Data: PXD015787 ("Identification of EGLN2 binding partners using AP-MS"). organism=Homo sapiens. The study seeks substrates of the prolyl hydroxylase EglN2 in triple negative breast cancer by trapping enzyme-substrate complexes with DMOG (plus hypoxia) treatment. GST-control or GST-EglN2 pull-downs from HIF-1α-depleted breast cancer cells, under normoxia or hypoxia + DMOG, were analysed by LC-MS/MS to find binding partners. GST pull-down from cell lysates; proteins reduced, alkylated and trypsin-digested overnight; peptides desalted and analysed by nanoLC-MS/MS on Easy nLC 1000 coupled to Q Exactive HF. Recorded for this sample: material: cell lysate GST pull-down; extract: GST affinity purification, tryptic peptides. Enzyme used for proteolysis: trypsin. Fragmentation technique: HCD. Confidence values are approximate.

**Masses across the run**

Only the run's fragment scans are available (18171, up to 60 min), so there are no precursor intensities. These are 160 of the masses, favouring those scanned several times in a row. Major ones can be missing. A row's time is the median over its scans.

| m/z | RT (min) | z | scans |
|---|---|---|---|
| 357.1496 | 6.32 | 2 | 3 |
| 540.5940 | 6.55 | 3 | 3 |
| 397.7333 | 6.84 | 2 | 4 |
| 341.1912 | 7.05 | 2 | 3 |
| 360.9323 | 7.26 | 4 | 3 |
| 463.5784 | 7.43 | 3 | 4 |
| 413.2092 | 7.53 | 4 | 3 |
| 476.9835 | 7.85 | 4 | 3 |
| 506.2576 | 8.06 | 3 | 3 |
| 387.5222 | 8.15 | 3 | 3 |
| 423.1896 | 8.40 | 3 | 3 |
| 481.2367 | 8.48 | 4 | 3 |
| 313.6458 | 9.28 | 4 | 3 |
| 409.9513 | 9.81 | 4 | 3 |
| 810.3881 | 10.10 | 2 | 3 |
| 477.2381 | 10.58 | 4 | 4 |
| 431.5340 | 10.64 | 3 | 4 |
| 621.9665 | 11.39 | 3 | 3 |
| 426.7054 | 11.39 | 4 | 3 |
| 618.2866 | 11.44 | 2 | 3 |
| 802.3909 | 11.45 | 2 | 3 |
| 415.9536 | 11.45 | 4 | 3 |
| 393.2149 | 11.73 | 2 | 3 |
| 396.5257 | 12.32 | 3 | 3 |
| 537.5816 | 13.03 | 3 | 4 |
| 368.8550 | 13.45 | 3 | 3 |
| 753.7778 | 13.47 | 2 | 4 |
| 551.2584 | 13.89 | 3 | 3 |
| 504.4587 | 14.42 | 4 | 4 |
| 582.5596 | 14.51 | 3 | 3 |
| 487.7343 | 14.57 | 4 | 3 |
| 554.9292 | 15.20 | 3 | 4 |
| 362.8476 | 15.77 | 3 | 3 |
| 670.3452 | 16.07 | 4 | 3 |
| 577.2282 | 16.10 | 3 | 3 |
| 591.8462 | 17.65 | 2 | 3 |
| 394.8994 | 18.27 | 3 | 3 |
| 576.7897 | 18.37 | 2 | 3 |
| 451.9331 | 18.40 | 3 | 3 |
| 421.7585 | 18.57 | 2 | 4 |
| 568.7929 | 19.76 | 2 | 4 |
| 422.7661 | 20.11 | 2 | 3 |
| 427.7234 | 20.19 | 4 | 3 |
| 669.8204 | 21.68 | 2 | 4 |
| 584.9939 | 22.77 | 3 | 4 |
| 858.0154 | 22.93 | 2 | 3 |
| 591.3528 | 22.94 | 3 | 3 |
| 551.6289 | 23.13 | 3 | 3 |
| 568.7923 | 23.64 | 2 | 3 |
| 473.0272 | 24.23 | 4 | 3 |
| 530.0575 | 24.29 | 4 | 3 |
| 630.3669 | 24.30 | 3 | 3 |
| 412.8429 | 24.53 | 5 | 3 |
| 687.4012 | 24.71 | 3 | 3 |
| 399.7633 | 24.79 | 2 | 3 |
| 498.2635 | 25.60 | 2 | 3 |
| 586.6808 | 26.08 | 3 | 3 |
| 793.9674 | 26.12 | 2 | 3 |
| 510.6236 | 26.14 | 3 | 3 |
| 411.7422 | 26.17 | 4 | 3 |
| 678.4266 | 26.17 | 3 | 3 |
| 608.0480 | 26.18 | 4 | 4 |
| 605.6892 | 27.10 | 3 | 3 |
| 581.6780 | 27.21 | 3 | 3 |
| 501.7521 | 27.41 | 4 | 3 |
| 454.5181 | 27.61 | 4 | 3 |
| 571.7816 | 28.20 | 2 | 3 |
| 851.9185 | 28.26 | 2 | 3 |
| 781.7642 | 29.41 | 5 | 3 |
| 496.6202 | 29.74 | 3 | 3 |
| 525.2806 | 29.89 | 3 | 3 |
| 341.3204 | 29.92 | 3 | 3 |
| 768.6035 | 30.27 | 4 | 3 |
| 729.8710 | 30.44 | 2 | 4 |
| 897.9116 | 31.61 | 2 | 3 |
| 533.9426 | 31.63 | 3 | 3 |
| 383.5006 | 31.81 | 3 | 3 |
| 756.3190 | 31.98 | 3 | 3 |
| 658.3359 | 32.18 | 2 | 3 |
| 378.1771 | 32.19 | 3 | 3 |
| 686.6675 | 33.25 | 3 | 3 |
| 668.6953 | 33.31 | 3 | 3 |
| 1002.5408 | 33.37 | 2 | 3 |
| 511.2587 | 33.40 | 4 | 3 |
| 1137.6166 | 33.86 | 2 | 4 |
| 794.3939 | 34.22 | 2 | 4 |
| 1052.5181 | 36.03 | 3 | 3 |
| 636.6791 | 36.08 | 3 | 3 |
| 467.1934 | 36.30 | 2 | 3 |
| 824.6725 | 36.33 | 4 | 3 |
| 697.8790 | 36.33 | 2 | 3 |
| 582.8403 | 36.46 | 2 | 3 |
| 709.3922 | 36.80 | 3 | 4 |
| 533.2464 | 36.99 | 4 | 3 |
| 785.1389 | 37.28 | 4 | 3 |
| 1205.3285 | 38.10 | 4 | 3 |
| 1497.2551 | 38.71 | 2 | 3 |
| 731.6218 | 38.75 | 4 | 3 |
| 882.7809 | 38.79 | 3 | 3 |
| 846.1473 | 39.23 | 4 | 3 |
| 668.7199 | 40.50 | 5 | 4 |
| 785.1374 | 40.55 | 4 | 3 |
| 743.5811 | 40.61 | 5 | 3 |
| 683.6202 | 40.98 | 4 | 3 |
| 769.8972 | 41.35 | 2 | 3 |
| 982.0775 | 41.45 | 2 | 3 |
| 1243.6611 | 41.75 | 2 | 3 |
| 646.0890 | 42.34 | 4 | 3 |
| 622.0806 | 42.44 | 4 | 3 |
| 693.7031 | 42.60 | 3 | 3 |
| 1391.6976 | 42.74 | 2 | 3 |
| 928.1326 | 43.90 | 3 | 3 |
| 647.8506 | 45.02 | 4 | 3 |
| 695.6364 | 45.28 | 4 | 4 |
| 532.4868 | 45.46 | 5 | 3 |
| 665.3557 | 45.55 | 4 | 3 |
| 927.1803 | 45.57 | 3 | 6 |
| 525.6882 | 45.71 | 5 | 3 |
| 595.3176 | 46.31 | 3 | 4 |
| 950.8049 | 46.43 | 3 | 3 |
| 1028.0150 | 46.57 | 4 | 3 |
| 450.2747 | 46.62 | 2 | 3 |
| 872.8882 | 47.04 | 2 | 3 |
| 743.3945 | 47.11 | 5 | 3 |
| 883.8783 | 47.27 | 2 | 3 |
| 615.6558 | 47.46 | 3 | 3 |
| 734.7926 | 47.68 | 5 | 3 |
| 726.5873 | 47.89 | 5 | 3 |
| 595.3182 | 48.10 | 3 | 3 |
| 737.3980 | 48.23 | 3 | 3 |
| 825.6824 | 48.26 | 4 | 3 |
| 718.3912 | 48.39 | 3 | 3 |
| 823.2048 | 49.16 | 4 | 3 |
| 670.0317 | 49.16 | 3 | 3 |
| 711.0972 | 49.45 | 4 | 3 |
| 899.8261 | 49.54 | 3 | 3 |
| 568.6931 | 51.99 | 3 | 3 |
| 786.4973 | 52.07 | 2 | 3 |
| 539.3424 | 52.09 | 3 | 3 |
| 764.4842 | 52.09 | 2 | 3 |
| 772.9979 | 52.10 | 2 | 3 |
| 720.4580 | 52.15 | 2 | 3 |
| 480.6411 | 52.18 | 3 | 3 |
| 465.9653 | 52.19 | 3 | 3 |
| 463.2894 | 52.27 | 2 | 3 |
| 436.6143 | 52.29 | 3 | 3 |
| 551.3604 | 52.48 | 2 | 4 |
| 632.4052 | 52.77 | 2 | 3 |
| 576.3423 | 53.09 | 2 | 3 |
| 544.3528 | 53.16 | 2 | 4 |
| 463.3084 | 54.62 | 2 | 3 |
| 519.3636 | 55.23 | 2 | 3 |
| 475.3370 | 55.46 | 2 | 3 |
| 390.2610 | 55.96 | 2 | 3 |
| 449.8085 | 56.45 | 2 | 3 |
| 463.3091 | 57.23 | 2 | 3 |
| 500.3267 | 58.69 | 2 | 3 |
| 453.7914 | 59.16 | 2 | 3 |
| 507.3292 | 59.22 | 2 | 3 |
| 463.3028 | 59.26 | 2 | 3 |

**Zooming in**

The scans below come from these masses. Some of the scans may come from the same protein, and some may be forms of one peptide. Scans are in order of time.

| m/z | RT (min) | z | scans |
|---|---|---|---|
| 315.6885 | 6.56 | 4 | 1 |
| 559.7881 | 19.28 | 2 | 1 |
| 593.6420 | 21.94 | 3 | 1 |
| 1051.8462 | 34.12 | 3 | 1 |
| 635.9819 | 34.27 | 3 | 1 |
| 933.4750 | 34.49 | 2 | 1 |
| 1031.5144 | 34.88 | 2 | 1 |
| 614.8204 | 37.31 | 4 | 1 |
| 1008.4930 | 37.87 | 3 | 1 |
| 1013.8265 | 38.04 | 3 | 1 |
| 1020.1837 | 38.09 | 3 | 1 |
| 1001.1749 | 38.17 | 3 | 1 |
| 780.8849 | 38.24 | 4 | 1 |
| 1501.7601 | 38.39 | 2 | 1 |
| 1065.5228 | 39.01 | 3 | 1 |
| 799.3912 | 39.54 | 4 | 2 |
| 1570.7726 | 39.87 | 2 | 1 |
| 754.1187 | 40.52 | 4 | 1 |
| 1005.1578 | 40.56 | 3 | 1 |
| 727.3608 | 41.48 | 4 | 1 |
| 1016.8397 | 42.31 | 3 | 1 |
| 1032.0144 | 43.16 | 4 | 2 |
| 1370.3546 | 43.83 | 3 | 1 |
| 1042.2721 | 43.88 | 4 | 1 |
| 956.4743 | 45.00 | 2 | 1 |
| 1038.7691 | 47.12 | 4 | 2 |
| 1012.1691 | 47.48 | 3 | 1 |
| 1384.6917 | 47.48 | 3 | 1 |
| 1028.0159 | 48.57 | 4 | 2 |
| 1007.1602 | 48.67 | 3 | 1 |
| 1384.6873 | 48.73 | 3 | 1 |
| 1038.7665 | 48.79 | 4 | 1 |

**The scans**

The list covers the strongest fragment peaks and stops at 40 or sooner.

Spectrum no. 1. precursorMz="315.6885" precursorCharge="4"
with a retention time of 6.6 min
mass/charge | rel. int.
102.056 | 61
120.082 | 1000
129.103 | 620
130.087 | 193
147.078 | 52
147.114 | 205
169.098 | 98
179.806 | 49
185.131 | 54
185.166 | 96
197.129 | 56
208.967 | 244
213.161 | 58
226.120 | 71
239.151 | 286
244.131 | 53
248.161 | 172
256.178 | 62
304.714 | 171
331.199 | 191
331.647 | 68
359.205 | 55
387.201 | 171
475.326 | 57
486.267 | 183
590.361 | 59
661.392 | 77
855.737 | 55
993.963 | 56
Ion assignments:
147.114 y1+
248.161 y2+
475.326 y4+
590.361 y5+
661.392 y6+
331.199 y6++
256.178 b2+
486.267 b4+
129.103 y1-H2O+
130.087 y1-NH3+
239.151 b2-NH3+
387.201 internal RTE
102.056 imm E
Best match: VRTELADKVTK (prob. 99%)

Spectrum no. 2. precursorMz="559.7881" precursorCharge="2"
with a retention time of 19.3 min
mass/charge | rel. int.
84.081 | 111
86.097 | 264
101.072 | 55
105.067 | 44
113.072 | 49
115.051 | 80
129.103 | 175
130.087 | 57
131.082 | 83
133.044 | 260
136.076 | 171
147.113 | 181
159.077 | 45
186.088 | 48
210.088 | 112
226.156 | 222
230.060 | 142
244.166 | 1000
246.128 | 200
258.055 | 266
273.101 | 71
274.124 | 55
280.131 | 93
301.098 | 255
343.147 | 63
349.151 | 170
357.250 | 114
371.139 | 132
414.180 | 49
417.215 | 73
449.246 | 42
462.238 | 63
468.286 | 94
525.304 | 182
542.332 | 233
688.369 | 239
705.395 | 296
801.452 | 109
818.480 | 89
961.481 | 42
Ion assignments:
147.113 y1+
244.166 y2+
357.250 y3+
542.332 y5+
705.395 y6+
818.480 y7+
301.098 b3+
414.180 b4+
129.103 y1-H2O+
130.087 y1-NH3+
226.156 y2-H2O+
468.286 y4-NH3+
525.304 y5-NH3+
688.369 y6-NH3+
801.452 y7-NH3+
961.481 y8-NH3+
113.072 a2+
273.101 a3+
186.088 internal GQ
230.060 internal S[-18.0106]C[+57.0215]
246.128 internal C[+57.0215]L-CO
274.124 internal C[+57.0215]L
343.147 internal S[-18.0106]C[+57.0215]L
349.151 internal YGQ
462.238 internal LYGQ
84.081 imm K-NH3
86.097 imm L/I
101.072 imm Q
133.044 imm C(cam)
136.076 imm Y
Best match: AS[-18.0106]C[+57.0215]LYGQLPK (prob. 85%)

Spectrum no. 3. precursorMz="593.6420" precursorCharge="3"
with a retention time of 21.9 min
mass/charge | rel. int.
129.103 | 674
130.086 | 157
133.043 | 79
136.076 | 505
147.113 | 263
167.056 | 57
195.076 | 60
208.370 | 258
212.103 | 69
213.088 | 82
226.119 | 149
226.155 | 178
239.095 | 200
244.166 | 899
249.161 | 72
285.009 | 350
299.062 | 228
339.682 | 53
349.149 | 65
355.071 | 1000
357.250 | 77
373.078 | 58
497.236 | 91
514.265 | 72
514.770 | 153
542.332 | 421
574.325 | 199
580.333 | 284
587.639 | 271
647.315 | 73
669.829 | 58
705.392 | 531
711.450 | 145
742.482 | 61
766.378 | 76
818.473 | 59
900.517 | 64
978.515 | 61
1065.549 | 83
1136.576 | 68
Relative to scan 2, the neutral mass is about 660.34 Da heavier. Shared peaks include scan 2's y1+, y2+, y3+, y5+, y6+ and y7+.
Ion assignments:
147.113 y1+
244.166 y2+
357.250 y3+
542.332 y5+
705.392 y6+
818.473 y7+
978.515 y8+
1065.549 y9+
1136.576 y10+
129.103 y1-H2O+
130.086 y1-NH3+
226.155 y2-H2O+
497.236 b5-H2O+
587.639 p-H2O+++
349.149 internal YGQ
133.043 imm C(cam)
136.076 imm Y
Best match: QEGSLKASC[+57.0215]LYGQLPK (prob. 99%)

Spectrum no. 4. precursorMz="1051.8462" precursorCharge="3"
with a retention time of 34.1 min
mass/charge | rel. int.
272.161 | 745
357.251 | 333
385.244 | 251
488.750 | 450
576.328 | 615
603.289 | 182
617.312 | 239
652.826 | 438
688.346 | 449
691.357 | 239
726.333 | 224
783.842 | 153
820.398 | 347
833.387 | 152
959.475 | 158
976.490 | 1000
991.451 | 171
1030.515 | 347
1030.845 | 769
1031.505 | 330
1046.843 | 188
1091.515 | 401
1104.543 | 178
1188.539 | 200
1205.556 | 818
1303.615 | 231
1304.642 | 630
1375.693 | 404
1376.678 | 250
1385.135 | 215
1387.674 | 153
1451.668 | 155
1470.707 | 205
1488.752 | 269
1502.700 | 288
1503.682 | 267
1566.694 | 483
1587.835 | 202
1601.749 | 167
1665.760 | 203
Ion assignments:
576.328 y4+
691.357 y5+
820.398 y6+
1091.515 y9+
1205.556 y10+
603.289 y10++
1451.668 y12+
726.333 y12++
1566.694 y13+
783.842 y13++
1665.760 y14+
833.387 y14++
1303.615 y23++
1385.135 y24++
272.161 b3+
385.244 b4+
976.490 b9+
488.750 b9++
617.312 b11++
1304.642 b12+
652.826 b12++
1375.693 b13+
688.346 b13++
1488.752 b14+
1587.835 b15+
1188.539 y10-NH3+
1601.749 y14-CH4SO+
959.475 b9-NH3+
357.251 a4+
1030.515 p-CH4SO+++
1030.845 p-CH4SO+++ isotope
Best match: TLGLYGKDQQEAALVDM[+15.9949]VNDGVEDLRC[+57.0215]K (prob. 99%)

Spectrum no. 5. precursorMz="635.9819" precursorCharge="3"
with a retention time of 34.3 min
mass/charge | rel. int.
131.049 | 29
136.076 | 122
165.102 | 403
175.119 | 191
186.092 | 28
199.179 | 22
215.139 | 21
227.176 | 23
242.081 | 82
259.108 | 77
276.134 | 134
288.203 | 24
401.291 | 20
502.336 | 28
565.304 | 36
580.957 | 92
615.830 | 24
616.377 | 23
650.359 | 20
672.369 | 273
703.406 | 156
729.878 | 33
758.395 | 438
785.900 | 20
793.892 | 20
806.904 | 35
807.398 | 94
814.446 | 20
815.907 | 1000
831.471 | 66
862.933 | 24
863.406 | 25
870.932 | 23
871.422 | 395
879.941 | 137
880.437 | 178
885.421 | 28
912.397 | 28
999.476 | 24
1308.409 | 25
Ion assignments: none
Best match: unidentified

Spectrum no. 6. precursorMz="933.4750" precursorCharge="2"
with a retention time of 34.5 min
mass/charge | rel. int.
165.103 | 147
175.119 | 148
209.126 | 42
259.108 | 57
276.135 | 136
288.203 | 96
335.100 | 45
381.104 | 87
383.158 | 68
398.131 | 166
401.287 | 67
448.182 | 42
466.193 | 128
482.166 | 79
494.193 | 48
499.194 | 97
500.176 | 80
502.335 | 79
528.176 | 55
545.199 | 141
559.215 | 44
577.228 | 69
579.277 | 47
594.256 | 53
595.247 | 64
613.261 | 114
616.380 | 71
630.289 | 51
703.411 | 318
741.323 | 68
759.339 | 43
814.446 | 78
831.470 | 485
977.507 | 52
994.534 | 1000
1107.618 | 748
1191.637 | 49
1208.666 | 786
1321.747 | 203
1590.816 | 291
Ion assignments:
175.119 y1+
288.203 y2+
401.287 y3+
502.335 y4+
616.380 y5+
703.411 y6+
831.470 y7+
994.534 y8+
1107.618 y9+
1208.666 y10+
1321.747 y11+
1590.816 y14+
276.135 b2+
448.182 b4+
545.199 b5+
759.339 b7+
814.446 y7-NH3+
977.507 y8-NH3+
1191.637 y10-NH3+
259.108 b2-NH3+
528.176 b5-NH3+
741.323 b7-H2O+
383.158 internal DGD[-18.0106]L
398.131 internal QDGD[-18.0106]
Best match: FQDGD[-18.0106]LTLYQSNTILR (prob. 80%) or FQD[-18.0106]GDLTLYQSNTILR (prob. 10%)

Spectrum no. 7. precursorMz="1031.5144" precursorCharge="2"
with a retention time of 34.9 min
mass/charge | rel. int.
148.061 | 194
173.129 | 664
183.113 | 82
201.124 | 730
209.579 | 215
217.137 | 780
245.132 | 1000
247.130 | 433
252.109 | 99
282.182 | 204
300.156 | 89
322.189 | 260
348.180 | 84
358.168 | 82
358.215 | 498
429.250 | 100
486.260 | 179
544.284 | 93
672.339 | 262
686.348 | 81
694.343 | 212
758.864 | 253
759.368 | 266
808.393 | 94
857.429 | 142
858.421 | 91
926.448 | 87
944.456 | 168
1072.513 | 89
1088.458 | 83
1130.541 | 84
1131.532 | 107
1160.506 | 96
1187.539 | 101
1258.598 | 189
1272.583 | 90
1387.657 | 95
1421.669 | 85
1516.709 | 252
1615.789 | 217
Ion assignments:
148.061 y1+
247.130 y2+
348.180 y3+
245.132 b2+
358.215 b3+
429.250 b4+
544.284 b5+
672.339 b6+
857.429 b8+
944.456 b9+
1130.541 b10+
1387.657 b12+
694.343 b12++
1516.709 b13+
758.864 b13++
1615.789 b14+
808.393 b14++
926.448 b9-H2O+
217.137 a2+
173.129 internal VT-CO
183.113 internal VT-H2O
201.124 internal VT
300.156 internal LAD
486.260 internal KEEV
759.368 b13++ isotope
Best match: MLLADQGQSWKEEVVTVE (prob. 99%)

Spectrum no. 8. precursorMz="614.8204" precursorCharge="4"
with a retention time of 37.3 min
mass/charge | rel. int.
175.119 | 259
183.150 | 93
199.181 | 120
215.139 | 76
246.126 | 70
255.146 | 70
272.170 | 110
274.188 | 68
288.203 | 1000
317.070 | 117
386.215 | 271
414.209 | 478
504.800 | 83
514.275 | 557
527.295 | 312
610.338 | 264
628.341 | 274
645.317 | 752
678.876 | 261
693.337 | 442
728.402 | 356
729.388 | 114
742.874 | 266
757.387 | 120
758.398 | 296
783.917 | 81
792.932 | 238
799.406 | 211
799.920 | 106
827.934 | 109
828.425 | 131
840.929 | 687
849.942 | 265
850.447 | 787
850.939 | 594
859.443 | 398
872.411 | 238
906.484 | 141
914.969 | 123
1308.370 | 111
Ion assignments:
175.119 y1+
272.170 y2+
386.215 y3+
514.275 y4+
645.317 y5+
758.398 y6+
859.443 y7+
678.876 y11++
728.402 y12++
792.932 y13++
850.447 y14++
914.969 y15++
414.209 b4+
527.295 b5+
628.341 b6+
757.387 b7+
872.411 b8+
693.337 b12++
742.874 b13++
799.406 b14++
849.942 b15++
906.484 b16++
255.146 y2-NH3+
783.917 y13-H2O++
610.338 b6-H2O+
840.929 b15-H2O++
729.388 a7+
215.139 internal LT
Best match: RAGELTEDEVERVITIMQNPR (prob. 99%)

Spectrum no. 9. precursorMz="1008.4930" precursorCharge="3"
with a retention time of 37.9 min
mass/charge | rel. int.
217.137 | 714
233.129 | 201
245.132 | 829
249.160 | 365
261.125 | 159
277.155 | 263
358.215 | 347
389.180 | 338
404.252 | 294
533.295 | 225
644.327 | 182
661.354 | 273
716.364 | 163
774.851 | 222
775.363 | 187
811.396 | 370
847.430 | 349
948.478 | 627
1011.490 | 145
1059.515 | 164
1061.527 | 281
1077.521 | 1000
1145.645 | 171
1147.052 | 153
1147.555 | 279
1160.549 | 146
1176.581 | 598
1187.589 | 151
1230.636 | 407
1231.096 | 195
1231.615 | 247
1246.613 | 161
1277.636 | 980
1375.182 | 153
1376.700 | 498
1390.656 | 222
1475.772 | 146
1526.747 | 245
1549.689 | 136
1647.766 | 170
Ion assignments:
404.252 y4+
533.295 y5+
661.354 y6+
847.430 y7+
948.478 y8+
1077.521 y9+
1176.581 y10+
1277.636 y11+
1376.700 y12+
1475.772 y13+
245.132 b2+
358.215 b3+
774.851 b13++
1647.766 b14+
644.327 y6-NH3+
1059.515 y9-H2O+
217.137 a2+
Best match: MLLADQGQSW[+31.9898]KEEVVTVETWQEGSLK (prob. 35%)

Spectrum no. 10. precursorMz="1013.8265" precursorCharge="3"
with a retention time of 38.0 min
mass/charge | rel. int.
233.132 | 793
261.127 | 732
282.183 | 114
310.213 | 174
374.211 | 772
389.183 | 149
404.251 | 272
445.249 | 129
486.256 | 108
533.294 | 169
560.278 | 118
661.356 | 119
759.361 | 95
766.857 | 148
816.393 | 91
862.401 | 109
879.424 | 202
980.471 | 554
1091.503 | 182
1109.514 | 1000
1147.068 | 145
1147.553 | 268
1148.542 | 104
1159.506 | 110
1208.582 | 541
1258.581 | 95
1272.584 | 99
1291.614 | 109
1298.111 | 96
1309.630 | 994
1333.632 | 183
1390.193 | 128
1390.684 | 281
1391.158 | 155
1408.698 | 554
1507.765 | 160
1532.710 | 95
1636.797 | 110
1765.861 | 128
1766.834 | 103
Ion assignments:
404.251 y4+
533.294 y5+
661.356 y6+
879.424 y7+
980.471 y8+
1109.514 y9+
1208.582 y10+
1309.630 y11+
1408.698 y12+
1507.765 y13+
1636.797 y14+
1765.861 y15+
1298.111 y22++
1333.632 y23++
261.127 b2+
374.211 b3+
445.249 b4+
560.278 b5+
1532.710 b13+
766.857 b13++
816.393 b14++
862.401 y7-NH3+
1091.503 y9-H2O+
1291.614 y11-H2O+
1390.684 y12-H2O+
310.213 b3-CH4SO+
233.132 a2+
486.256 internal KEEV
Best match: M[+15.9949]LLADQGQSWKEEVVTVETW[+31.9898]QEGSLK (prob. 90%)

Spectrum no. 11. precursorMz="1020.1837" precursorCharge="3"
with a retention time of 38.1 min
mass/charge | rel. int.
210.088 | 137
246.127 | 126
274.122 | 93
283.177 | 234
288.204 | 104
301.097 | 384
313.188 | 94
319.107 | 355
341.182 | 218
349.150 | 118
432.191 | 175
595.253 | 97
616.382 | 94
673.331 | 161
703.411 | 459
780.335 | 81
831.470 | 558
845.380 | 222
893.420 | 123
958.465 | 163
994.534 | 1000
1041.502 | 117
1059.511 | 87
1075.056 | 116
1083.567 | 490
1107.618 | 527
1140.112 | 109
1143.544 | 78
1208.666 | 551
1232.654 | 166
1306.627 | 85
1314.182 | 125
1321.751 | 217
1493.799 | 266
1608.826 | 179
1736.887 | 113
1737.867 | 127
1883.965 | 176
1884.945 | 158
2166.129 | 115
Ion assignments:
288.204 y2+
616.382 y5+
703.411 y6+
831.470 y7+
994.534 y8+
1107.618 y9+
1208.666 y10+
1321.751 y11+
1493.799 y13+
1608.826 y14+
1736.887 y15+
1883.965 y16+
2166.129 y18+
1083.567 y18++
1140.112 y19++
1232.654 y21++
1314.182 y22++
319.107 b3+
432.191 b4+
595.253 b5+
780.335 b7+
893.420 b8+
1075.056 y18-NH3++
301.097 b3-H2O+
246.127 internal C[+57.0215]L-CO
274.122 internal C[+57.0215]L
283.177 internal PK[+57.0215]
349.150 internal YGQ
673.331 internal PK[+57.0215]FQD
Best match: ASC[+57.0215]LYGQLPK[+57.0215]FQDGDLTLYQSNTILR (prob. 70%)

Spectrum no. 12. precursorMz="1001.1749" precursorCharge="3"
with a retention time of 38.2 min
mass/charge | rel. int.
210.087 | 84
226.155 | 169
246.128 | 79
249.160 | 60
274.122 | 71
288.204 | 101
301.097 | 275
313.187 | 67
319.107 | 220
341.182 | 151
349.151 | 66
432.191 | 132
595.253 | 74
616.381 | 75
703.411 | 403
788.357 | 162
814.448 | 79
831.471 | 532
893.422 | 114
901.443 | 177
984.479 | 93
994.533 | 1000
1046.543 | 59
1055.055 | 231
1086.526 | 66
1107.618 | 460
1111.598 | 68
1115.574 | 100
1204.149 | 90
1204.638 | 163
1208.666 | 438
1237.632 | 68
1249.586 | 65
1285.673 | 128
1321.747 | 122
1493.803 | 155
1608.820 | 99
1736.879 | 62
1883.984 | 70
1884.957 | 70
Ion assignments:
288.204 y2+
616.381 y5+
703.411 y6+
831.471 y7+
994.533 y8+
1107.618 y9+
1208.666 y10+
1321.747 y11+
1493.803 y13+
1608.820 y14+
1736.879 y15+
1883.984 y16+
1055.055 y18++
1111.598 y19++
1204.149 y21++
1285.673 y22++
319.107 b3+
432.191 b4+
595.253 b5+
893.422 b8+
814.448 y7-NH3+
1046.543 y18-NH3++
301.097 b3-H2O+
226.155 internal PK
246.128 internal C[+57.0215]L-CO
274.122 internal C[+57.0215]L
349.151 internal YGQ
Best match: ASC[+57.0215]LYGQLPKFQDGDLTLYQSNTILR (prob. 99%)

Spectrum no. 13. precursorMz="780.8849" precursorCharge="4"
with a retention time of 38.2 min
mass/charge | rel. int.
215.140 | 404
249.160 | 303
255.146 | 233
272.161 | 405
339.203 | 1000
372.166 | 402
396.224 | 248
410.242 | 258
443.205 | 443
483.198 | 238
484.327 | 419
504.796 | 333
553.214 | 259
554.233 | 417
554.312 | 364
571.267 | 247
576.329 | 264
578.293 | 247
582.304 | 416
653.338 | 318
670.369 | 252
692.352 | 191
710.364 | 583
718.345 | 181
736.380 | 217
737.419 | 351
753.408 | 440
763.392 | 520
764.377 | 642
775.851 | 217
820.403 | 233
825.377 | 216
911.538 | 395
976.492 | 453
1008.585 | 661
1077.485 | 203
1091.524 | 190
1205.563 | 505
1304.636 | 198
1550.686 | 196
Ion assignments:
576.329 y4+
820.403 y6+
1091.524 y9+
1205.563 y10+
1304.636 y11+
718.345 y12++
1550.686 y13+
775.851 y13++
825.377 y14++
215.140 b2+
272.161 b3+
976.492 b9+
736.380 b14++
Best match: TLGLYGKDQQ[-17.0265]EAALVDMVNDGVEDLRC[+57.0215]K (prob. 20%) or TLGLYGKDQ[-17.0265]QEAALVDMVNDGVEDLRC[+57.0215]K (prob. 20%)

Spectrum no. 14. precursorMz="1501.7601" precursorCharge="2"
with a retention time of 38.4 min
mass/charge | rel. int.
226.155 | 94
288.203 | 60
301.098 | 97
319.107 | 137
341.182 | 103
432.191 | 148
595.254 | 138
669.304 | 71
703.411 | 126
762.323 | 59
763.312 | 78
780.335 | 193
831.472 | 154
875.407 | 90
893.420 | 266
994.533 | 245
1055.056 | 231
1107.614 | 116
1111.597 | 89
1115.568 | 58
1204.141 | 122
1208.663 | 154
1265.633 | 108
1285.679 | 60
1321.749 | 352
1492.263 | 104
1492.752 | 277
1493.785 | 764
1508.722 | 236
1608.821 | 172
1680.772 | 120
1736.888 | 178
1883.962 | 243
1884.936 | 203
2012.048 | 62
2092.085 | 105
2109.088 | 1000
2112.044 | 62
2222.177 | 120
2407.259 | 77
Ion assignments:
288.203 y2+
703.411 y6+
831.472 y7+
994.533 y8+
1107.614 y9+
1208.663 y10+
1321.749 y11+
1493.785 y13+
1608.821 y14+
1736.888 y15+
1883.962 y16+
2012.048 y17+
2109.088 y18+
1055.056 y18++
2222.177 y19+
1111.597 y19++
2407.259 y21+
1204.141 y21++
1285.679 y22++
319.107 b3+
432.191 b4+
595.254 b5+
780.335 b7+
893.420 b8+
1265.633 b11+
1508.722 b13+
1680.772 b15+
2092.085 y18-NH3+
301.098 b3-H2O+
762.323 b7-H2O+
763.312 b7-NH3+
875.407 b8-H2O+
1492.263 p-H2O++
1492.752 p-NH3++
226.155 internal PK
Best match: ASC[+57.0215]LYGQLPKFQDGDLTLYQSNTILR picked at isotope +1 (prob. 99%)

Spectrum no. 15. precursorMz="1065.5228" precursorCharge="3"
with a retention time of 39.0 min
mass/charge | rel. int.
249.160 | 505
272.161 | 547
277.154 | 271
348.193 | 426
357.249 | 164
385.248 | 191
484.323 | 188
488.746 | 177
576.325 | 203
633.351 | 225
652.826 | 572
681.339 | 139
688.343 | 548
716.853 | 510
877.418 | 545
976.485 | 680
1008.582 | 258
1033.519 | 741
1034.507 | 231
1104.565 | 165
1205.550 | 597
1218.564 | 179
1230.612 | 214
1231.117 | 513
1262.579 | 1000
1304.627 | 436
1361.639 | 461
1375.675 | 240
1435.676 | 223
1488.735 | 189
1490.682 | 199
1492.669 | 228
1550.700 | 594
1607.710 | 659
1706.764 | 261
Ion assignments:
576.325 y4+
976.485 y8+
488.746 y8++
1262.579 y10+
1361.639 y11+
681.339 y11++
1492.669 y12+
1607.710 y13+
1706.764 y14+
1490.682 y26++
272.161 b3+
385.248 b4+
1104.565 b10+
1304.627 b12+
652.826 b12++
1375.675 b13+
688.343 b13++
1435.676 b26-H2O++
357.249 a4+
249.160 internal LY-CO
277.154 internal LY
Best match: TLGLYGKDQQEAALVDMVND[+57.0215]GVEDLRC[+57.0215]K (prob. 25%) or TLGLYGKDQQEAALVDMVNDGVED[+57.0215]LRC[+57.0215]K (prob. 25%) or TLGLYGKDQQEAALVDMVNDGVE[+57.0215]DLRC[+57.0215]K (prob. 15%)

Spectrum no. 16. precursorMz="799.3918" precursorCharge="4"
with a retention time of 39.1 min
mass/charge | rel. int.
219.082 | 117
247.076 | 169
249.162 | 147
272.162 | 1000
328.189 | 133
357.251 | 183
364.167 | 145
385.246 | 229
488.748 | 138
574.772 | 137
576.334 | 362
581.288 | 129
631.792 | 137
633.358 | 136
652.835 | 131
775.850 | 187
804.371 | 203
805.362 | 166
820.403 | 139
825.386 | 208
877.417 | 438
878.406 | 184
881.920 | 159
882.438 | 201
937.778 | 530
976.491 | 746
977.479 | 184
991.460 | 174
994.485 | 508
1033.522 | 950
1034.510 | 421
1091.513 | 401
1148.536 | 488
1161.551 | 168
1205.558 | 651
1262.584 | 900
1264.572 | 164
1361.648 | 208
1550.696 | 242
Ion assignments:
576.334 y4+
820.403 y6+
976.491 y8+
488.748 y8++
1091.513 y9+
1205.558 y10+
1550.696 y13+
775.850 y13++
825.386 y14++
881.920 y15++
272.162 b3+
385.246 b4+
1033.522 b9+
581.288 b10++
1361.648 b12+
357.251 a4+
219.082 internal DM-CO
247.076 internal DM
328.189 internal LVD
Best match: TLGLYGK[+57.0215]DQQEAALVDMVNDGVEDLRC[+57.0215]K (prob. 20%) or TLGLYGKD[+57.0215]QQEAALVDMVNDGVEDLRC[+57.0215]K (prob. 10%)

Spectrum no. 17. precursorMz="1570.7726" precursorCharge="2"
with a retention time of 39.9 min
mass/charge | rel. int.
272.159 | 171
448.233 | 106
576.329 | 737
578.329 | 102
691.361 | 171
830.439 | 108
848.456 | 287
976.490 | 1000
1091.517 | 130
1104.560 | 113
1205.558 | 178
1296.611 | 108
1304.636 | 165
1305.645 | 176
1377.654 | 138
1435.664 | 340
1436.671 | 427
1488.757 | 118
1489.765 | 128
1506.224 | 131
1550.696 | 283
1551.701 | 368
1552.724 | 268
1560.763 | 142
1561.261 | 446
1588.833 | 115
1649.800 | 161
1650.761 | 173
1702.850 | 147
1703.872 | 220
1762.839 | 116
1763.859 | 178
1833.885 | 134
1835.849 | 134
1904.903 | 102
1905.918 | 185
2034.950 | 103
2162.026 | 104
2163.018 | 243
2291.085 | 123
Ion assignments:
576.329 y4+
691.361 y5+
976.490 y8+
1091.517 y9+
1205.558 y10+
1435.664 y12+
1550.696 y13+
1762.839 y15+
1904.903 y17+
272.159 b3+
848.456 b8+
1104.560 b10+
1304.636 b12+
1488.757 b14+
1702.850 b16+
1833.885 b17+
2162.026 b20+
830.439 b8-H2O+
1560.763 p-NH3++
1305.645 b12+ isotope
1436.671 y12+ isotope
1489.765 b14+ isotope
1551.701 y13+ isotope
1561.261 p-NH3++ isotope
1905.918 y17+ isotope
2163.018 b20+ isotope
Best match: TLGLYGKDQQEAALVDMVNDGVEDLRC[+57.0215]K picked at isotope +3 (prob. 99%)

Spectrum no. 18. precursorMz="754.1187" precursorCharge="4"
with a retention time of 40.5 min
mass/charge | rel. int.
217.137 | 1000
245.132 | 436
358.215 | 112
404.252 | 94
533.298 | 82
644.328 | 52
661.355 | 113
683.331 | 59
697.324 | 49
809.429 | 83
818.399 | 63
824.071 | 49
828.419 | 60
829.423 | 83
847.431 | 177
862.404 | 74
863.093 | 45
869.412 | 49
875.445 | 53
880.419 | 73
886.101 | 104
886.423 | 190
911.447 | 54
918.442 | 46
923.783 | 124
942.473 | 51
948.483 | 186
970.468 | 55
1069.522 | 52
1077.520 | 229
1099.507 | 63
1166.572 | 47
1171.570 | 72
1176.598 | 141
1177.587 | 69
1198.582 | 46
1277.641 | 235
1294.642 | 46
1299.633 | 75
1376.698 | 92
Relative to scan 7, the neutral mass is about 951.43 Da heavier. Shared peaks include scan 7's b2+ and b3+. Shifted by that mass: that scan's y1+ to 1099.507 (y9+ here), y2+ to 1198.582 (y10+ here), y3+ to 1299.633 (y11+ here).
Ion assignments:
404.252 y4+
533.298 y5+
661.355 y6+
847.431 y7+
948.483 y8+
1099.507 y9+
1198.582 y10+
1299.633 y11+
942.473 y16++
1171.570 y20++
824.071 y21+++
862.404 y22+++
886.101 y23+++
923.783 y24+++
245.132 b2+
358.215 b3+
644.328 y6-NH3+
829.423 y7-H2O+
869.412 y15-H2O++
217.137 a2+
Best match: MLLADQGQSWKEEVVTVETWQEGSLK and a sodium ion in place of a proton (+21.982 Da), position not fixed by the fragments (prob. 90%)

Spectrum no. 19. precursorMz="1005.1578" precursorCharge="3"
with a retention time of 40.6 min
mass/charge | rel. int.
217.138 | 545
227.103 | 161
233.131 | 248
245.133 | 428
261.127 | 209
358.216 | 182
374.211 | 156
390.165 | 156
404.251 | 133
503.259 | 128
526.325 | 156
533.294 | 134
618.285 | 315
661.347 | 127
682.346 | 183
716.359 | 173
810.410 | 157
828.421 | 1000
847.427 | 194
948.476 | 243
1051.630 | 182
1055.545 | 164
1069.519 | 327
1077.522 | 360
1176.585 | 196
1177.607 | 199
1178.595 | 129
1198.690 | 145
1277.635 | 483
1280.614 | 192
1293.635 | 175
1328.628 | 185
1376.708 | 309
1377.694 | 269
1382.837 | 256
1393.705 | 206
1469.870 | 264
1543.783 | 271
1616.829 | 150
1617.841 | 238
Ion assignments:
404.251 y4+
533.294 y5+
661.347 y6+
847.427 y7+
948.476 y8+
1077.522 y9+
1176.585 y10+
1277.635 y11+
1376.708 y12+
1328.628 y23++
245.133 b2+
358.216 b3+
217.138 a2+
Best match: MLLADQGQSWKEEVVTVETWQEGSLK + a sodium ion in place of a proton (+21.982 Da) (site open) (prob. 40%)

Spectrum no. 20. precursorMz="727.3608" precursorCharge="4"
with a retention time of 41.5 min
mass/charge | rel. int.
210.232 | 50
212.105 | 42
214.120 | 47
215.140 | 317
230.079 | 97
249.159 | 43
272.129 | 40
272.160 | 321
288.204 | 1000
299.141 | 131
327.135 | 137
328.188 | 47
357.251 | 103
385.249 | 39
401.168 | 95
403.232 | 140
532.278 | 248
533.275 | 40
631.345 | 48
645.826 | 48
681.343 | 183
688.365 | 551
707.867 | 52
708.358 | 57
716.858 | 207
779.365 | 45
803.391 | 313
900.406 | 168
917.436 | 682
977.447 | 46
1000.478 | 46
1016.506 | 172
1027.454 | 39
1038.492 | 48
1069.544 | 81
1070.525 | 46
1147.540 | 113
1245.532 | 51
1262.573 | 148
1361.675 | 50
Ion assignments:
288.204 y2+
403.232 y3+
532.278 y4+
631.345 y5+
688.365 y6+
803.391 y7+
917.436 y8+
1016.506 y9+
1147.540 y10+
1262.573 y11+
215.140 b2+
272.160 b3+
385.249 b4+
645.826 b11++
1361.675 b12+
681.343 b12++
716.858 b13++
900.406 y8-NH3+
1245.532 y11-NH3+
357.251 a4+
214.120 internal VN
230.079 internal ND
328.188 internal LVD
401.168 internal DGVE
Best match: TLGLYGK[+57.0215]DQQEAALVDMVNDGVEDLR (prob. 35%) or TLGLYGKD[+57.0215]QQEAALVDMVNDGVEDLR (prob. 20%) or TLGLYGKDQQE[+57.0215]AALVDMVNDGVEDLR (prob. 15%)

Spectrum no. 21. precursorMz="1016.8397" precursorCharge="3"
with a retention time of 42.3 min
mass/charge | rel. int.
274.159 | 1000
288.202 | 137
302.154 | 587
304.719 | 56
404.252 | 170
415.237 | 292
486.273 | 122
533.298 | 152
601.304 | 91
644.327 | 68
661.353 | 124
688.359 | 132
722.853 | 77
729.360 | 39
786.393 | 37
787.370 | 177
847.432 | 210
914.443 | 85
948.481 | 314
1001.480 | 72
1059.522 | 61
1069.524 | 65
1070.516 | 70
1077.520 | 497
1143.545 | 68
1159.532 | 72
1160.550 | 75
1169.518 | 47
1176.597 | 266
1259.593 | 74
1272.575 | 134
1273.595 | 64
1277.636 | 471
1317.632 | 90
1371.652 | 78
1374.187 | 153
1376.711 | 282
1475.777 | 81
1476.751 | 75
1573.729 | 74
Relative to scan 18, this peptide measures about 35.05 Da heavier. Recurring here: scan 18's y4+, y5+, y6+, y7+ and y8+.
Ion assignments:
404.252 y4+
533.298 y5+
661.353 y6+
847.432 y7+
948.481 y8+
1077.520 y9+
1176.597 y10+
1277.636 y11+
1376.711 y12+
1475.777 y13+
1317.632 y23++
1374.187 y24++
302.154 b2+
415.237 b3+
486.273 b4+
601.304 b5+
729.360 b6+
786.393 b7+
914.443 b8+
1001.480 b9+
722.853 b12++
1573.729 b13+
787.370 b13++
644.327 y6-NH3+
1059.522 y9-H2O+
1273.595 y22-NH3++
274.159 a2+
Best match: [+57.0215]-MLLADQGQSWKEEVVTVETWQEGSLK (prob. 70%) or M[+57.0215]LLADQGQSWKEEVVTVETWQEGSLK (prob. 5%)

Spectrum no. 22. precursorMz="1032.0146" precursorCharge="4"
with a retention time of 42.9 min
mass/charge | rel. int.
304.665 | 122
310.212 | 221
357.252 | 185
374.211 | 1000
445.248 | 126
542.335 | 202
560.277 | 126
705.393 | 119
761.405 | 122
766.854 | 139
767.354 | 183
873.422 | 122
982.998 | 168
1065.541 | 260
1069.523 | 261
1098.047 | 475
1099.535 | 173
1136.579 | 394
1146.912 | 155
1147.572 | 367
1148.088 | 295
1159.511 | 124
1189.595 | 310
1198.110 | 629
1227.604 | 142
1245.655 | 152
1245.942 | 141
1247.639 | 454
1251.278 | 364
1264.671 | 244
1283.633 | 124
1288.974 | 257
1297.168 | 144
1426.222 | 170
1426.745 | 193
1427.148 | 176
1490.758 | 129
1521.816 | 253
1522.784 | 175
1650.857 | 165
Compared with scan 10, this peptide measures about 1085.57 Da heavier. Shared peaks include that scan's b3+, b4+, b5+ and b13++.
Ion assignments:
357.252 y3+
542.335 y5+
705.393 y6+
1065.541 y9+
1136.579 y10+
1264.671 y11+
1521.816 y14+
761.405 y14++
1650.857 y15+
982.998 y17++
1098.047 y19++
1147.572 y20++
1198.110 y21++
1247.639 y22++
1297.168 y23++
1426.222 y25++
1227.604 y32+++
1251.278 y33+++
1288.974 y34+++
374.211 b3+
445.248 b4+
560.277 b5+
873.422 b8+
766.854 b13++
1189.595 y21-NH3++
310.212 b3-CH4SO+
767.354 b13++ isotope
Best match: M[+15.9949]LLADQGQSWKEEVVTVETWQEGSLKASC[+57.0215]LYGQLPK (prob. 99%)

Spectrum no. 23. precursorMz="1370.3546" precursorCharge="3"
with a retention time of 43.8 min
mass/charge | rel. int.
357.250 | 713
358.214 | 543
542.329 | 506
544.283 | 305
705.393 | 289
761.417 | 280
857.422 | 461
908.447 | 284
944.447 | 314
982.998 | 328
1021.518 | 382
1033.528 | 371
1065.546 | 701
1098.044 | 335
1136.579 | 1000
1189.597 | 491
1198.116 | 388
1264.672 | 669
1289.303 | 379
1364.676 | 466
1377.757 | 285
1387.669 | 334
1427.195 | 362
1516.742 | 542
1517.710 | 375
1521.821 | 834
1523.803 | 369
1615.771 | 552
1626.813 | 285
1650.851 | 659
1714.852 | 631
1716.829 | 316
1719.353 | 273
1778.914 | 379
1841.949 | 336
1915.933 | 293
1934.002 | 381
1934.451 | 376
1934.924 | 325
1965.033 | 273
Against scan 22, the neutral mass is about 15.99 Da lighter. Shared peaks include scan 22's y10+, y11+, y14+, y14++, y15+, y17++, y19++ and y21++. Shifted by that mass: scan 22's b3+ to 358.214, b5+ to 544.283, b8+ to 857.422.
Ion assignments:
357.250 y3+
542.329 y5+
705.393 y6+
1065.546 y9+
1136.579 y10+
1264.672 y11+
1377.757 y12+
1521.821 y14+
761.417 y14++
1650.851 y15+
1778.914 y16+
982.998 y17++
1033.528 y18++
1098.044 y19++
1198.116 y21++
1626.813 y28++
1719.353 y30++
358.214 b3+
544.283 b5+
857.422 b8+
944.447 b9+
1387.669 b12+
1615.771 b14+
1714.852 b15+
908.447 b16++
1189.597 y21-NH3++
1364.676 p-NH3+++
Best match: MLLADQGQSWKEEVVTVETWQEGSLKASC[+57.0215]LYGQLPK (prob. 99%)

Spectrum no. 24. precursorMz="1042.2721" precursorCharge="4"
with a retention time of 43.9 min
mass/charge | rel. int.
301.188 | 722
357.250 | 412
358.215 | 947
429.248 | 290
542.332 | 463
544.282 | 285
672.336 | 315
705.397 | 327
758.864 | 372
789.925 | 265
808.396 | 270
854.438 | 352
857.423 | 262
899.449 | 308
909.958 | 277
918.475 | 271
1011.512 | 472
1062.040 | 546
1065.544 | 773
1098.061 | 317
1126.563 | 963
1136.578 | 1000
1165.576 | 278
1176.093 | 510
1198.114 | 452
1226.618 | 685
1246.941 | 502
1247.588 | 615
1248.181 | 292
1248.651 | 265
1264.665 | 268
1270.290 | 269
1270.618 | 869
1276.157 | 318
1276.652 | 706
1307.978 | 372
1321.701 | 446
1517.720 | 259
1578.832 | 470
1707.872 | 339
Relative to scan 23, the neutral mass is about 57.02 Da heavier. Recurring here: scan 23's b3+, b5+, b8+, y3+, y5+, y6+, y9+ and y10+. Shifted by that mass, divided by the ion's charge: that scan's y11+ to 1321.701, y14+ to 1578.832, y14++ to 789.925, y15+ to 1707.872, y17++ to 1011.512.
Ion assignments:
357.250 y3+
542.332 y5+
705.397 y6+
1065.544 y9+
1136.578 y10+
1321.701 y11+
1578.832 y14+
789.925 y14++
1707.872 y15+
854.438 y15++
918.475 y16++
1011.512 y17++
1062.040 y18++
1126.563 y19++
1176.093 y20++
1226.618 y21++
1276.157 y22++
1165.576 y30+++
1270.290 y33+++
1307.978 y34+++
358.215 b3+
429.248 b4+
544.282 b5+
672.336 b6+
857.423 b8+
758.864 b13++
808.396 b14++
1270.618 b33+++
909.958 y16-NH3++
899.449 b16-H2O++
1276.652 y22++ isotope
Best match: MLLADQGQSWKEEVVTVETWQEGSLK[+57.0215]ASC[+57.0215]LYGQLPK (prob. 70%)

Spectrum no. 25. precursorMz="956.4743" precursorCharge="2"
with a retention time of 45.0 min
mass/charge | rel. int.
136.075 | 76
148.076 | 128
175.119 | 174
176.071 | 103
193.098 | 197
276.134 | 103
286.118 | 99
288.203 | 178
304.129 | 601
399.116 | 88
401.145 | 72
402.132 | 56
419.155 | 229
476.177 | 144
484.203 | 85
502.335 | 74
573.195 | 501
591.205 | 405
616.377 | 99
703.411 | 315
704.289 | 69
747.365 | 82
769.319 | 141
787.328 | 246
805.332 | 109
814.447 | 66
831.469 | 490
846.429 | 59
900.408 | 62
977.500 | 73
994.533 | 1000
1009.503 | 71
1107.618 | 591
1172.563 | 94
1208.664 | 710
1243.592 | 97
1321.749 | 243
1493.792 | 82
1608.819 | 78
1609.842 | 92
Against scan 12, this peptide measures about 1089.57 Da lighter. Recurring here: that scan's y6+, y7+, y8+, y9+, y10+, y11+, y13+ and y14+.
Ion assignments:
175.119 y1+
288.203 y2+
502.335 y4+
616.377 y5+
703.411 y6+
831.469 y7+
994.533 y8+
1107.618 y9+
1208.664 y10+
1321.749 y11+
1493.792 y13+
1608.819 y14+
176.071 b1+
304.129 b2+
419.155 b3+
476.177 b4+
591.205 b5+
704.289 b6+
805.332 b7+
814.447 y7-NH3+
977.500 y8-NH3+
286.118 b2-H2O+
401.145 b3-H2O+
402.132 b3-NH3+
573.195 b5-H2O+
787.328 b7-H2O+
900.408 b8-H2O+
148.076 a1+
276.134 a2+
136.075 imm Y
Best match: [+27.9949]-FQDGDLTLYQSNTILR (prob. 85%)

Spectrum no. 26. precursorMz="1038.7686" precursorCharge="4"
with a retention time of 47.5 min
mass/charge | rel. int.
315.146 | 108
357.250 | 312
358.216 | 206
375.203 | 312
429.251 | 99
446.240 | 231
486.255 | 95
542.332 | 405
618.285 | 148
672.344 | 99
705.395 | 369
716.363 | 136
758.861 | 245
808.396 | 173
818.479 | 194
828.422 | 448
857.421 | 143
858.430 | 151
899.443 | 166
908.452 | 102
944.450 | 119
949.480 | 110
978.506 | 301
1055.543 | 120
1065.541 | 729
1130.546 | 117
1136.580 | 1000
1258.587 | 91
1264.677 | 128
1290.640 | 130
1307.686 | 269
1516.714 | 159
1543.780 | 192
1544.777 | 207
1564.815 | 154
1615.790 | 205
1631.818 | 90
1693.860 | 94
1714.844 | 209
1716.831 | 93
Against scan 23, the neutral mass is about 43.00 Da heavier. Recurring here: that scan's b14+, b15+, b16++, y3+, y5+, y6+, y9+ and y10+. Shifted by that mass: that scan's y11+ to 1307.686, y14+ to 1564.815, y15+ to 1693.860.
Ion assignments:
357.250 y3+
542.332 y5+
705.395 y6+
818.479 y7+
978.506 y8+
1065.541 y9+
1136.580 y10+
1307.686 y11+
1564.815 y14+
1693.860 y15+
358.216 b3+
429.251 b4+
672.344 b6+
857.421 b8+
944.450 b9+
1516.714 b13+
758.861 b13++
1615.790 b14+
808.396 b14++
1714.844 b15+
908.452 b16++
899.443 b16-H2O++
949.480 b17-NH3++
315.146 internal WQ
486.255 internal KEEV
858.430 b8+ isotope
Best match: MLLADQGQSWKEEVVTVETWQEGSLK[+43.0058]ASC[+57.0215]LYGQLPK (prob. 90%)

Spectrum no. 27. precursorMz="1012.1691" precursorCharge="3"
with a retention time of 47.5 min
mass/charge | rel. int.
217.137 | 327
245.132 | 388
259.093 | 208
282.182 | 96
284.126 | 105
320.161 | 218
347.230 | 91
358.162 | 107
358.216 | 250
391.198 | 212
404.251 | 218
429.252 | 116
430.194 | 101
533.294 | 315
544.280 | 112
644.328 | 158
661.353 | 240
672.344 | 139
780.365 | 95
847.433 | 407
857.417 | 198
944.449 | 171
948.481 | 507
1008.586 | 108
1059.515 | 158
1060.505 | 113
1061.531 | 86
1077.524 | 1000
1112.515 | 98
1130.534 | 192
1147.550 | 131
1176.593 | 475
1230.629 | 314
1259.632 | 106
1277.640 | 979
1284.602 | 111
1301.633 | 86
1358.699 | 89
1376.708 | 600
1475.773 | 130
Compared with scan 26, this peptide measures about 1117.56 Da lighter. Shared peaks include scan 26's b3+, b4+, b6+, b8+ and b9+.
Ion assignments:
347.230 y3+
404.251 y4+
533.294 y5+
661.353 y6+
847.433 y7+
948.481 y8+
1077.524 y9+
1176.593 y10+
1277.640 y11+
1376.708 y12+
1475.773 y13+
245.132 b2+
358.216 b3+
429.252 b4+
544.280 b5+
672.344 b6+
857.417 b8+
944.449 b9+
1130.534 b10+
1301.633 b11+
780.365 b13++
644.328 y6-NH3+
1059.515 y9-H2O+
1060.505 y9-NH3+
1259.632 y11-H2O+
1358.699 y12-H2O+
1112.515 b10-H2O+
1284.602 b11-NH3+
217.137 a2+
259.093 internal EE
358.162 internal EEV
430.194 internal K[+43.0058]EE
Best match: MLLADQGQSWK[+43.0058]EEVVTVETWQEGSLK (prob. 90%)

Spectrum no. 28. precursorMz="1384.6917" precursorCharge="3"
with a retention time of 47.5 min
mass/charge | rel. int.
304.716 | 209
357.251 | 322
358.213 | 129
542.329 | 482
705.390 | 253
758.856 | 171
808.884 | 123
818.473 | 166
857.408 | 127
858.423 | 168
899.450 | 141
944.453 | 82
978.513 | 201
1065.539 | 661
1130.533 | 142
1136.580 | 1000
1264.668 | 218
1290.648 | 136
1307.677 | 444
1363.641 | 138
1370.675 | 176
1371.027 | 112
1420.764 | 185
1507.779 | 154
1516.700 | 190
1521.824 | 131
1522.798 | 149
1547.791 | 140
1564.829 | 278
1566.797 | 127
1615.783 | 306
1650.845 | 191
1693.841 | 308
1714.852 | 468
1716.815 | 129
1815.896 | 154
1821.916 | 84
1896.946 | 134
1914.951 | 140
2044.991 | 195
The same neutral mass as scan 26, in a different charge state and at about the same time. Recurring here: that scan's y6+, y7+, y8+, y9+, y10+, y11+, y14+ and y15+.
Ion assignments:
357.251 y3+
542.329 y5+
705.390 y6+
818.473 y7+
978.513 y8+
1065.539 y9+
1136.580 y10+
1307.677 y11+
1420.764 y12+
1507.779 y13+
1564.829 y14+
1693.841 y15+
1821.916 y16+
358.213 b3+
857.408 b8+
944.453 b9+
1130.533 b10+
1516.700 b13+
758.856 b13++
1615.783 b14+
1714.852 b15+
1815.896 b16+
1914.951 b17+
1290.648 y11-NH3+
1547.791 y14-NH3+
899.450 b16-H2O++
1896.946 b17-H2O+
Best match: MLLADQGQSWKEEVVTVETWQEGSLK[+43.0058]ASC[+57.0215]LYGQLPK (prob. 90%)

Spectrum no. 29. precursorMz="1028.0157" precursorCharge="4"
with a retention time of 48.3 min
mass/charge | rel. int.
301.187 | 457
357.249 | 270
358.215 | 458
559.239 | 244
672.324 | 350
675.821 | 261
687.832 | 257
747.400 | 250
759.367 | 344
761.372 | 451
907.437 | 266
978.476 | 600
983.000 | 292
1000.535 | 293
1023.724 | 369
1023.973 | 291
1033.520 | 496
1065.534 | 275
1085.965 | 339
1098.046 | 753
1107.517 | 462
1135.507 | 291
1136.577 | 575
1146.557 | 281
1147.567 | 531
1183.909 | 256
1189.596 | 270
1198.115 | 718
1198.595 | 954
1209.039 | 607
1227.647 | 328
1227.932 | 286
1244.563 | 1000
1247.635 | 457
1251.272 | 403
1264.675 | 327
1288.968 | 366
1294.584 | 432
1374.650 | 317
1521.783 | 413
Same neutral mass as scan 23, at another charge, but 4 min later. Recurring here: that scan's y3+, y9+, y10+, y11+, y17++, y18++, y19++ and y21++.
Ion assignments:
357.249 y3+
1065.534 y9+
1136.577 y10+
1264.675 y11+
1521.783 y14+
983.000 y17++
1033.520 y18++
1098.046 y19++
1147.567 y20++
1198.115 y21++
1247.635 y22++
1146.557 y30+++
1251.272 y33+++
1288.968 y34+++
358.215 b3+
1189.596 y21-NH3++
Best match: MLLADQGQSWKEEVVTVETWQEGSLKASC[+57.0215]LYGQLPK (prob. 90%)

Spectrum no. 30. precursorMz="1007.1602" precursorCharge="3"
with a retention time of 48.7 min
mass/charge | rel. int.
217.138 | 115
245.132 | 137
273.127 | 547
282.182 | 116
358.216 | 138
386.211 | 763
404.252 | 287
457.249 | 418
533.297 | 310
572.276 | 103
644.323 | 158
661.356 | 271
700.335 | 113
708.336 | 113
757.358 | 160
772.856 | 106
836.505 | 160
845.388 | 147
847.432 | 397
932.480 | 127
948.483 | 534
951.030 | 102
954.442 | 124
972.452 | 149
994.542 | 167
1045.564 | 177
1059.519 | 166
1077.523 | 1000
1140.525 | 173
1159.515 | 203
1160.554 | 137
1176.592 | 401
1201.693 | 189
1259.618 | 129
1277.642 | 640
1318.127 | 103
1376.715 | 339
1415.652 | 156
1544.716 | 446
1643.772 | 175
Relative to scan 18, this peptide measures about 6.01 Da heavier. Recurring here: that scan's y4+, y5+, y6+, y7+ and y8+.
Ion assignments:
404.252 y4+
533.297 y5+
661.356 y6+
847.432 y7+
948.483 y8+
1077.523 y9+
1176.592 y10+
1277.642 y11+
1376.715 y12+
273.127 b2+
386.211 b3+
457.249 b4+
572.276 b5+
700.335 b6+
757.358 b7+
972.452 b9+
1415.652 b12+
708.336 b12++
1544.716 b13+
772.856 b13++
1643.772 b14+
644.323 y6-NH3+
1059.519 y9-H2O+
1259.618 y11-H2O+
954.442 b9-H2O+
1140.525 b10-H2O+
245.132 a2+
358.216 a3+
Best match: [+27.9949]-MLLADQGQSWKEEVVTVETWQEGSLK (prob. 90%)

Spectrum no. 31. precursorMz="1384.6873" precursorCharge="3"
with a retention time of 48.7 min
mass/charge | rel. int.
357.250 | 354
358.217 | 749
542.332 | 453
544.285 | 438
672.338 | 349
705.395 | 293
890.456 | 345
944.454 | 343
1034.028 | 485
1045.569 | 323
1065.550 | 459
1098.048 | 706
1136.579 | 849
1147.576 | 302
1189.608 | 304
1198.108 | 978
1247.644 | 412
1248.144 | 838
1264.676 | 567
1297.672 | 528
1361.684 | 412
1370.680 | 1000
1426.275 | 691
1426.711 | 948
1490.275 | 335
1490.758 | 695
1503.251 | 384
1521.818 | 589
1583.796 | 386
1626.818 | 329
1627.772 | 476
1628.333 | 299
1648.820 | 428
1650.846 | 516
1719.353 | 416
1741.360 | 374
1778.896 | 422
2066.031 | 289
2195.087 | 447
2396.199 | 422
Same neutral mass as scan 26, in a different charge state. A modification may sit on another residue here, which would move the fragments between the two sites. The peaks in common include that scan's b3+, b6+, b9+, y3+, y5+, y6+, y9+ and y10+.
Ion assignments:
357.250 y3+
542.332 y5+
705.395 y6+
1065.550 y9+
1136.579 y10+
1264.676 y11+
1521.818 y14+
1650.846 y15+
1778.896 y16+
2066.031 y18+
2195.087 y19+
1098.048 y19++
1147.576 y20++
1198.108 y21++
1247.644 y22++
1361.684 y24++
358.217 b3+
544.285 b5+
672.338 b6+
944.454 b9+
1189.608 y21-NH3++
1503.251 y26-NH3++
1248.144 y22++ isotope
Best match: MLLADQGQSWK[+43.0058]EEVVTVETWQEGSLKASC[+57.0215]LYGQLPK (prob. 90%)

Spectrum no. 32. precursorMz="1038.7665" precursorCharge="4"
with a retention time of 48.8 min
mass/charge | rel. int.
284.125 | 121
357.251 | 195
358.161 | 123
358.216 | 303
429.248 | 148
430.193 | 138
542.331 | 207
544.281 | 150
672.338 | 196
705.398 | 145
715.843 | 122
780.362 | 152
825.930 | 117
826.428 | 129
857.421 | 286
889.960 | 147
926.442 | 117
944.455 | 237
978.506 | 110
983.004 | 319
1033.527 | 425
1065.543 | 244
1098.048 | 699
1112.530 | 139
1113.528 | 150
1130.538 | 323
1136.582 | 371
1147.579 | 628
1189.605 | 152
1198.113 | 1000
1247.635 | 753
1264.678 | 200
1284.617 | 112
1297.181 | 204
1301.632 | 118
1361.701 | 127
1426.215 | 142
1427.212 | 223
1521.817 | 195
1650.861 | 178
Ion assignments: none
Best match: no confident match

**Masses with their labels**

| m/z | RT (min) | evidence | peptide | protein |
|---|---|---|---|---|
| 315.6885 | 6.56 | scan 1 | VRTELADKVTK | MYH9 |
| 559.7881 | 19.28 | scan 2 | AS[-18.0106]C[+57.0215]LYGQLPK | GSTP1 |
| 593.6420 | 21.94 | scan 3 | QEGSLKASC[+57.0215]LYGQLPK | GSTP1 |
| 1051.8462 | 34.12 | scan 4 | TLGLYGKDQQEAALVDM[+15.9949]VNDGVEDLRC[+57.0215]K | GSTP1 |
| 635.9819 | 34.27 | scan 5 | unknown | - |
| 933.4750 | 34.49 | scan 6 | FQDGD[-18.0106]LTLYQSNTILR (site uncertain) | GSTP1 |
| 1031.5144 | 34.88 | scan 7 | MLLADQGQSWKEEVVTVE | GSTP1 |
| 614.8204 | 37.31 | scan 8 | RAGELTEDEVERVITIMQNPR | RPS18 |
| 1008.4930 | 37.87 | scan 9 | MLLADQGQSW[+31.9898]KEEVVTVETWQEGSLK (only a guess) | GSTP1, if the peptide is right |
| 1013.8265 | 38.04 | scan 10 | M[+15.9949]LLADQGQSWKEEVVTVETW[+31.9898]QEGSLK | GSTP1 |
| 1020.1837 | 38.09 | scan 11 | ASC[+57.0215]LYGQLPK[+57.0215]FQDGDLTLYQSNTILR (uncertain) | GSTP1, if the peptide is right |
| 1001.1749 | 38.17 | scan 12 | ASC[+57.0215]LYGQLPKFQDGDLTLYQSNTILR | GSTP1 |
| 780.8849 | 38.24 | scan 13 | TLGLYGKDQQ[-17.0265]EAALVDMVNDGVEDLRC[+57.0215]K (only a guess) | GSTP1, if the peptide is right |
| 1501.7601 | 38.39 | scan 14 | ASC[+57.0215]LYGQLPKFQDGDLTLYQSNTILR picked at isotope +1 | GSTP1 |
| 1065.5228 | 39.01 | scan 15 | TLGLYGKDQQEAALVDMVND[+57.0215]GVEDLRC[+57.0215]K (only a guess) | GSTP1, if the peptide is right |
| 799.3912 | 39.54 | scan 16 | TLGLYGK[+57.0215]DQQEAALVDMVNDGVEDLRC[+57.0215]K (only a guess) | GSTP1, if the peptide is right |
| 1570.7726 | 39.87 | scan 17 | TLGLYGKDQQEAALVDMVNDGVEDLRC[+57.0215]K picked at isotope +3 | GSTP1 |
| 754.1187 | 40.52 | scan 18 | MLLADQGQSWKEEVVTVETWQEGSLK with a sodium ion in place of a proton (+21.982 Da); the site is not settled | GSTP1 |
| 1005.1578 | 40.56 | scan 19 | MLLADQGQSWKEEVVTVETWQEGSLK and a sodium ion in place of a proton (+21.982 Da), position not fixed by the fragments (only a guess) | GSTP1, if the peptide is right |
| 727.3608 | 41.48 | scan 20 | TLGLYGK[+57.0215]DQQEAALVDMVNDGVEDLR (only a guess) | GSTP1, if the peptide is right |
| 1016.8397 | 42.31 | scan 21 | [+57.0215]-MLLADQGQSWKEEVVTVETWQEGSLK (uncertain) | GSTP1, if the peptide is right |
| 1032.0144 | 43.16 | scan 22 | M[+15.9949]LLADQGQSWKEEVVTVETWQEGSLKASC[+57.0215]LYGQLPK | GSTP1 |
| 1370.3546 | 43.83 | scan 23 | MLLADQGQSWKEEVVTVETWQEGSLKASC[+57.0215]LYGQLPK | GSTP1 |
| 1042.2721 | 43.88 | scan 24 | MLLADQGQSWKEEVVTVETWQEGSLK[+57.0215]ASC[+57.0215]LYGQLPK (uncertain) | GSTP1, if the peptide is right |
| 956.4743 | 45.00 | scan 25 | [+27.9949]-FQDGDLTLYQSNTILR | GSTP1 |
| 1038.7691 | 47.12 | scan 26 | MLLADQGQSWKEEVVTVETWQEGSLK[+43.0058]ASC[+57.0215]LYGQLPK | GSTP1 |
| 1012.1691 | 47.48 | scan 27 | MLLADQGQSWK[+43.0058]EEVVTVETWQEGSLK | GSTP1 |
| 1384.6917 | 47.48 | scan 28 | MLLADQGQSWKEEVVTVETWQEGSLK[+43.0058]ASC[+57.0215]LYGQLPK | GSTP1 |
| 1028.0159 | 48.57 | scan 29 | MLLADQGQSWKEEVVTVETWQEGSLKASC[+57.0215]LYGQLPK | GSTP1 |
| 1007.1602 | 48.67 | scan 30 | [+27.9949]-MLLADQGQSWKEEVVTVETWQEGSLK | GSTP1 |
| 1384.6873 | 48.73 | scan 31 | MLLADQGQSWK[+43.0058]EEVVTVETWQEGSLKASC[+57.0215]LYGQLPK | GSTP1 |
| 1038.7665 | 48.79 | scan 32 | unknown | - |

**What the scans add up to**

- Scans 2, 3, 4, 6, 7, 10, 12, 14, 17, 18, 22, 23, 25, 26, 27, 28, 29, 30 and 31: 8 peptides of Glutathione S-transferase P (GSTP1, P09211). These scans cover residues 20-71 and 76-103 of its 210 residues. Scans 9, 11, 13, 15, 16, 19, 20, 21 and 24 may belong here too.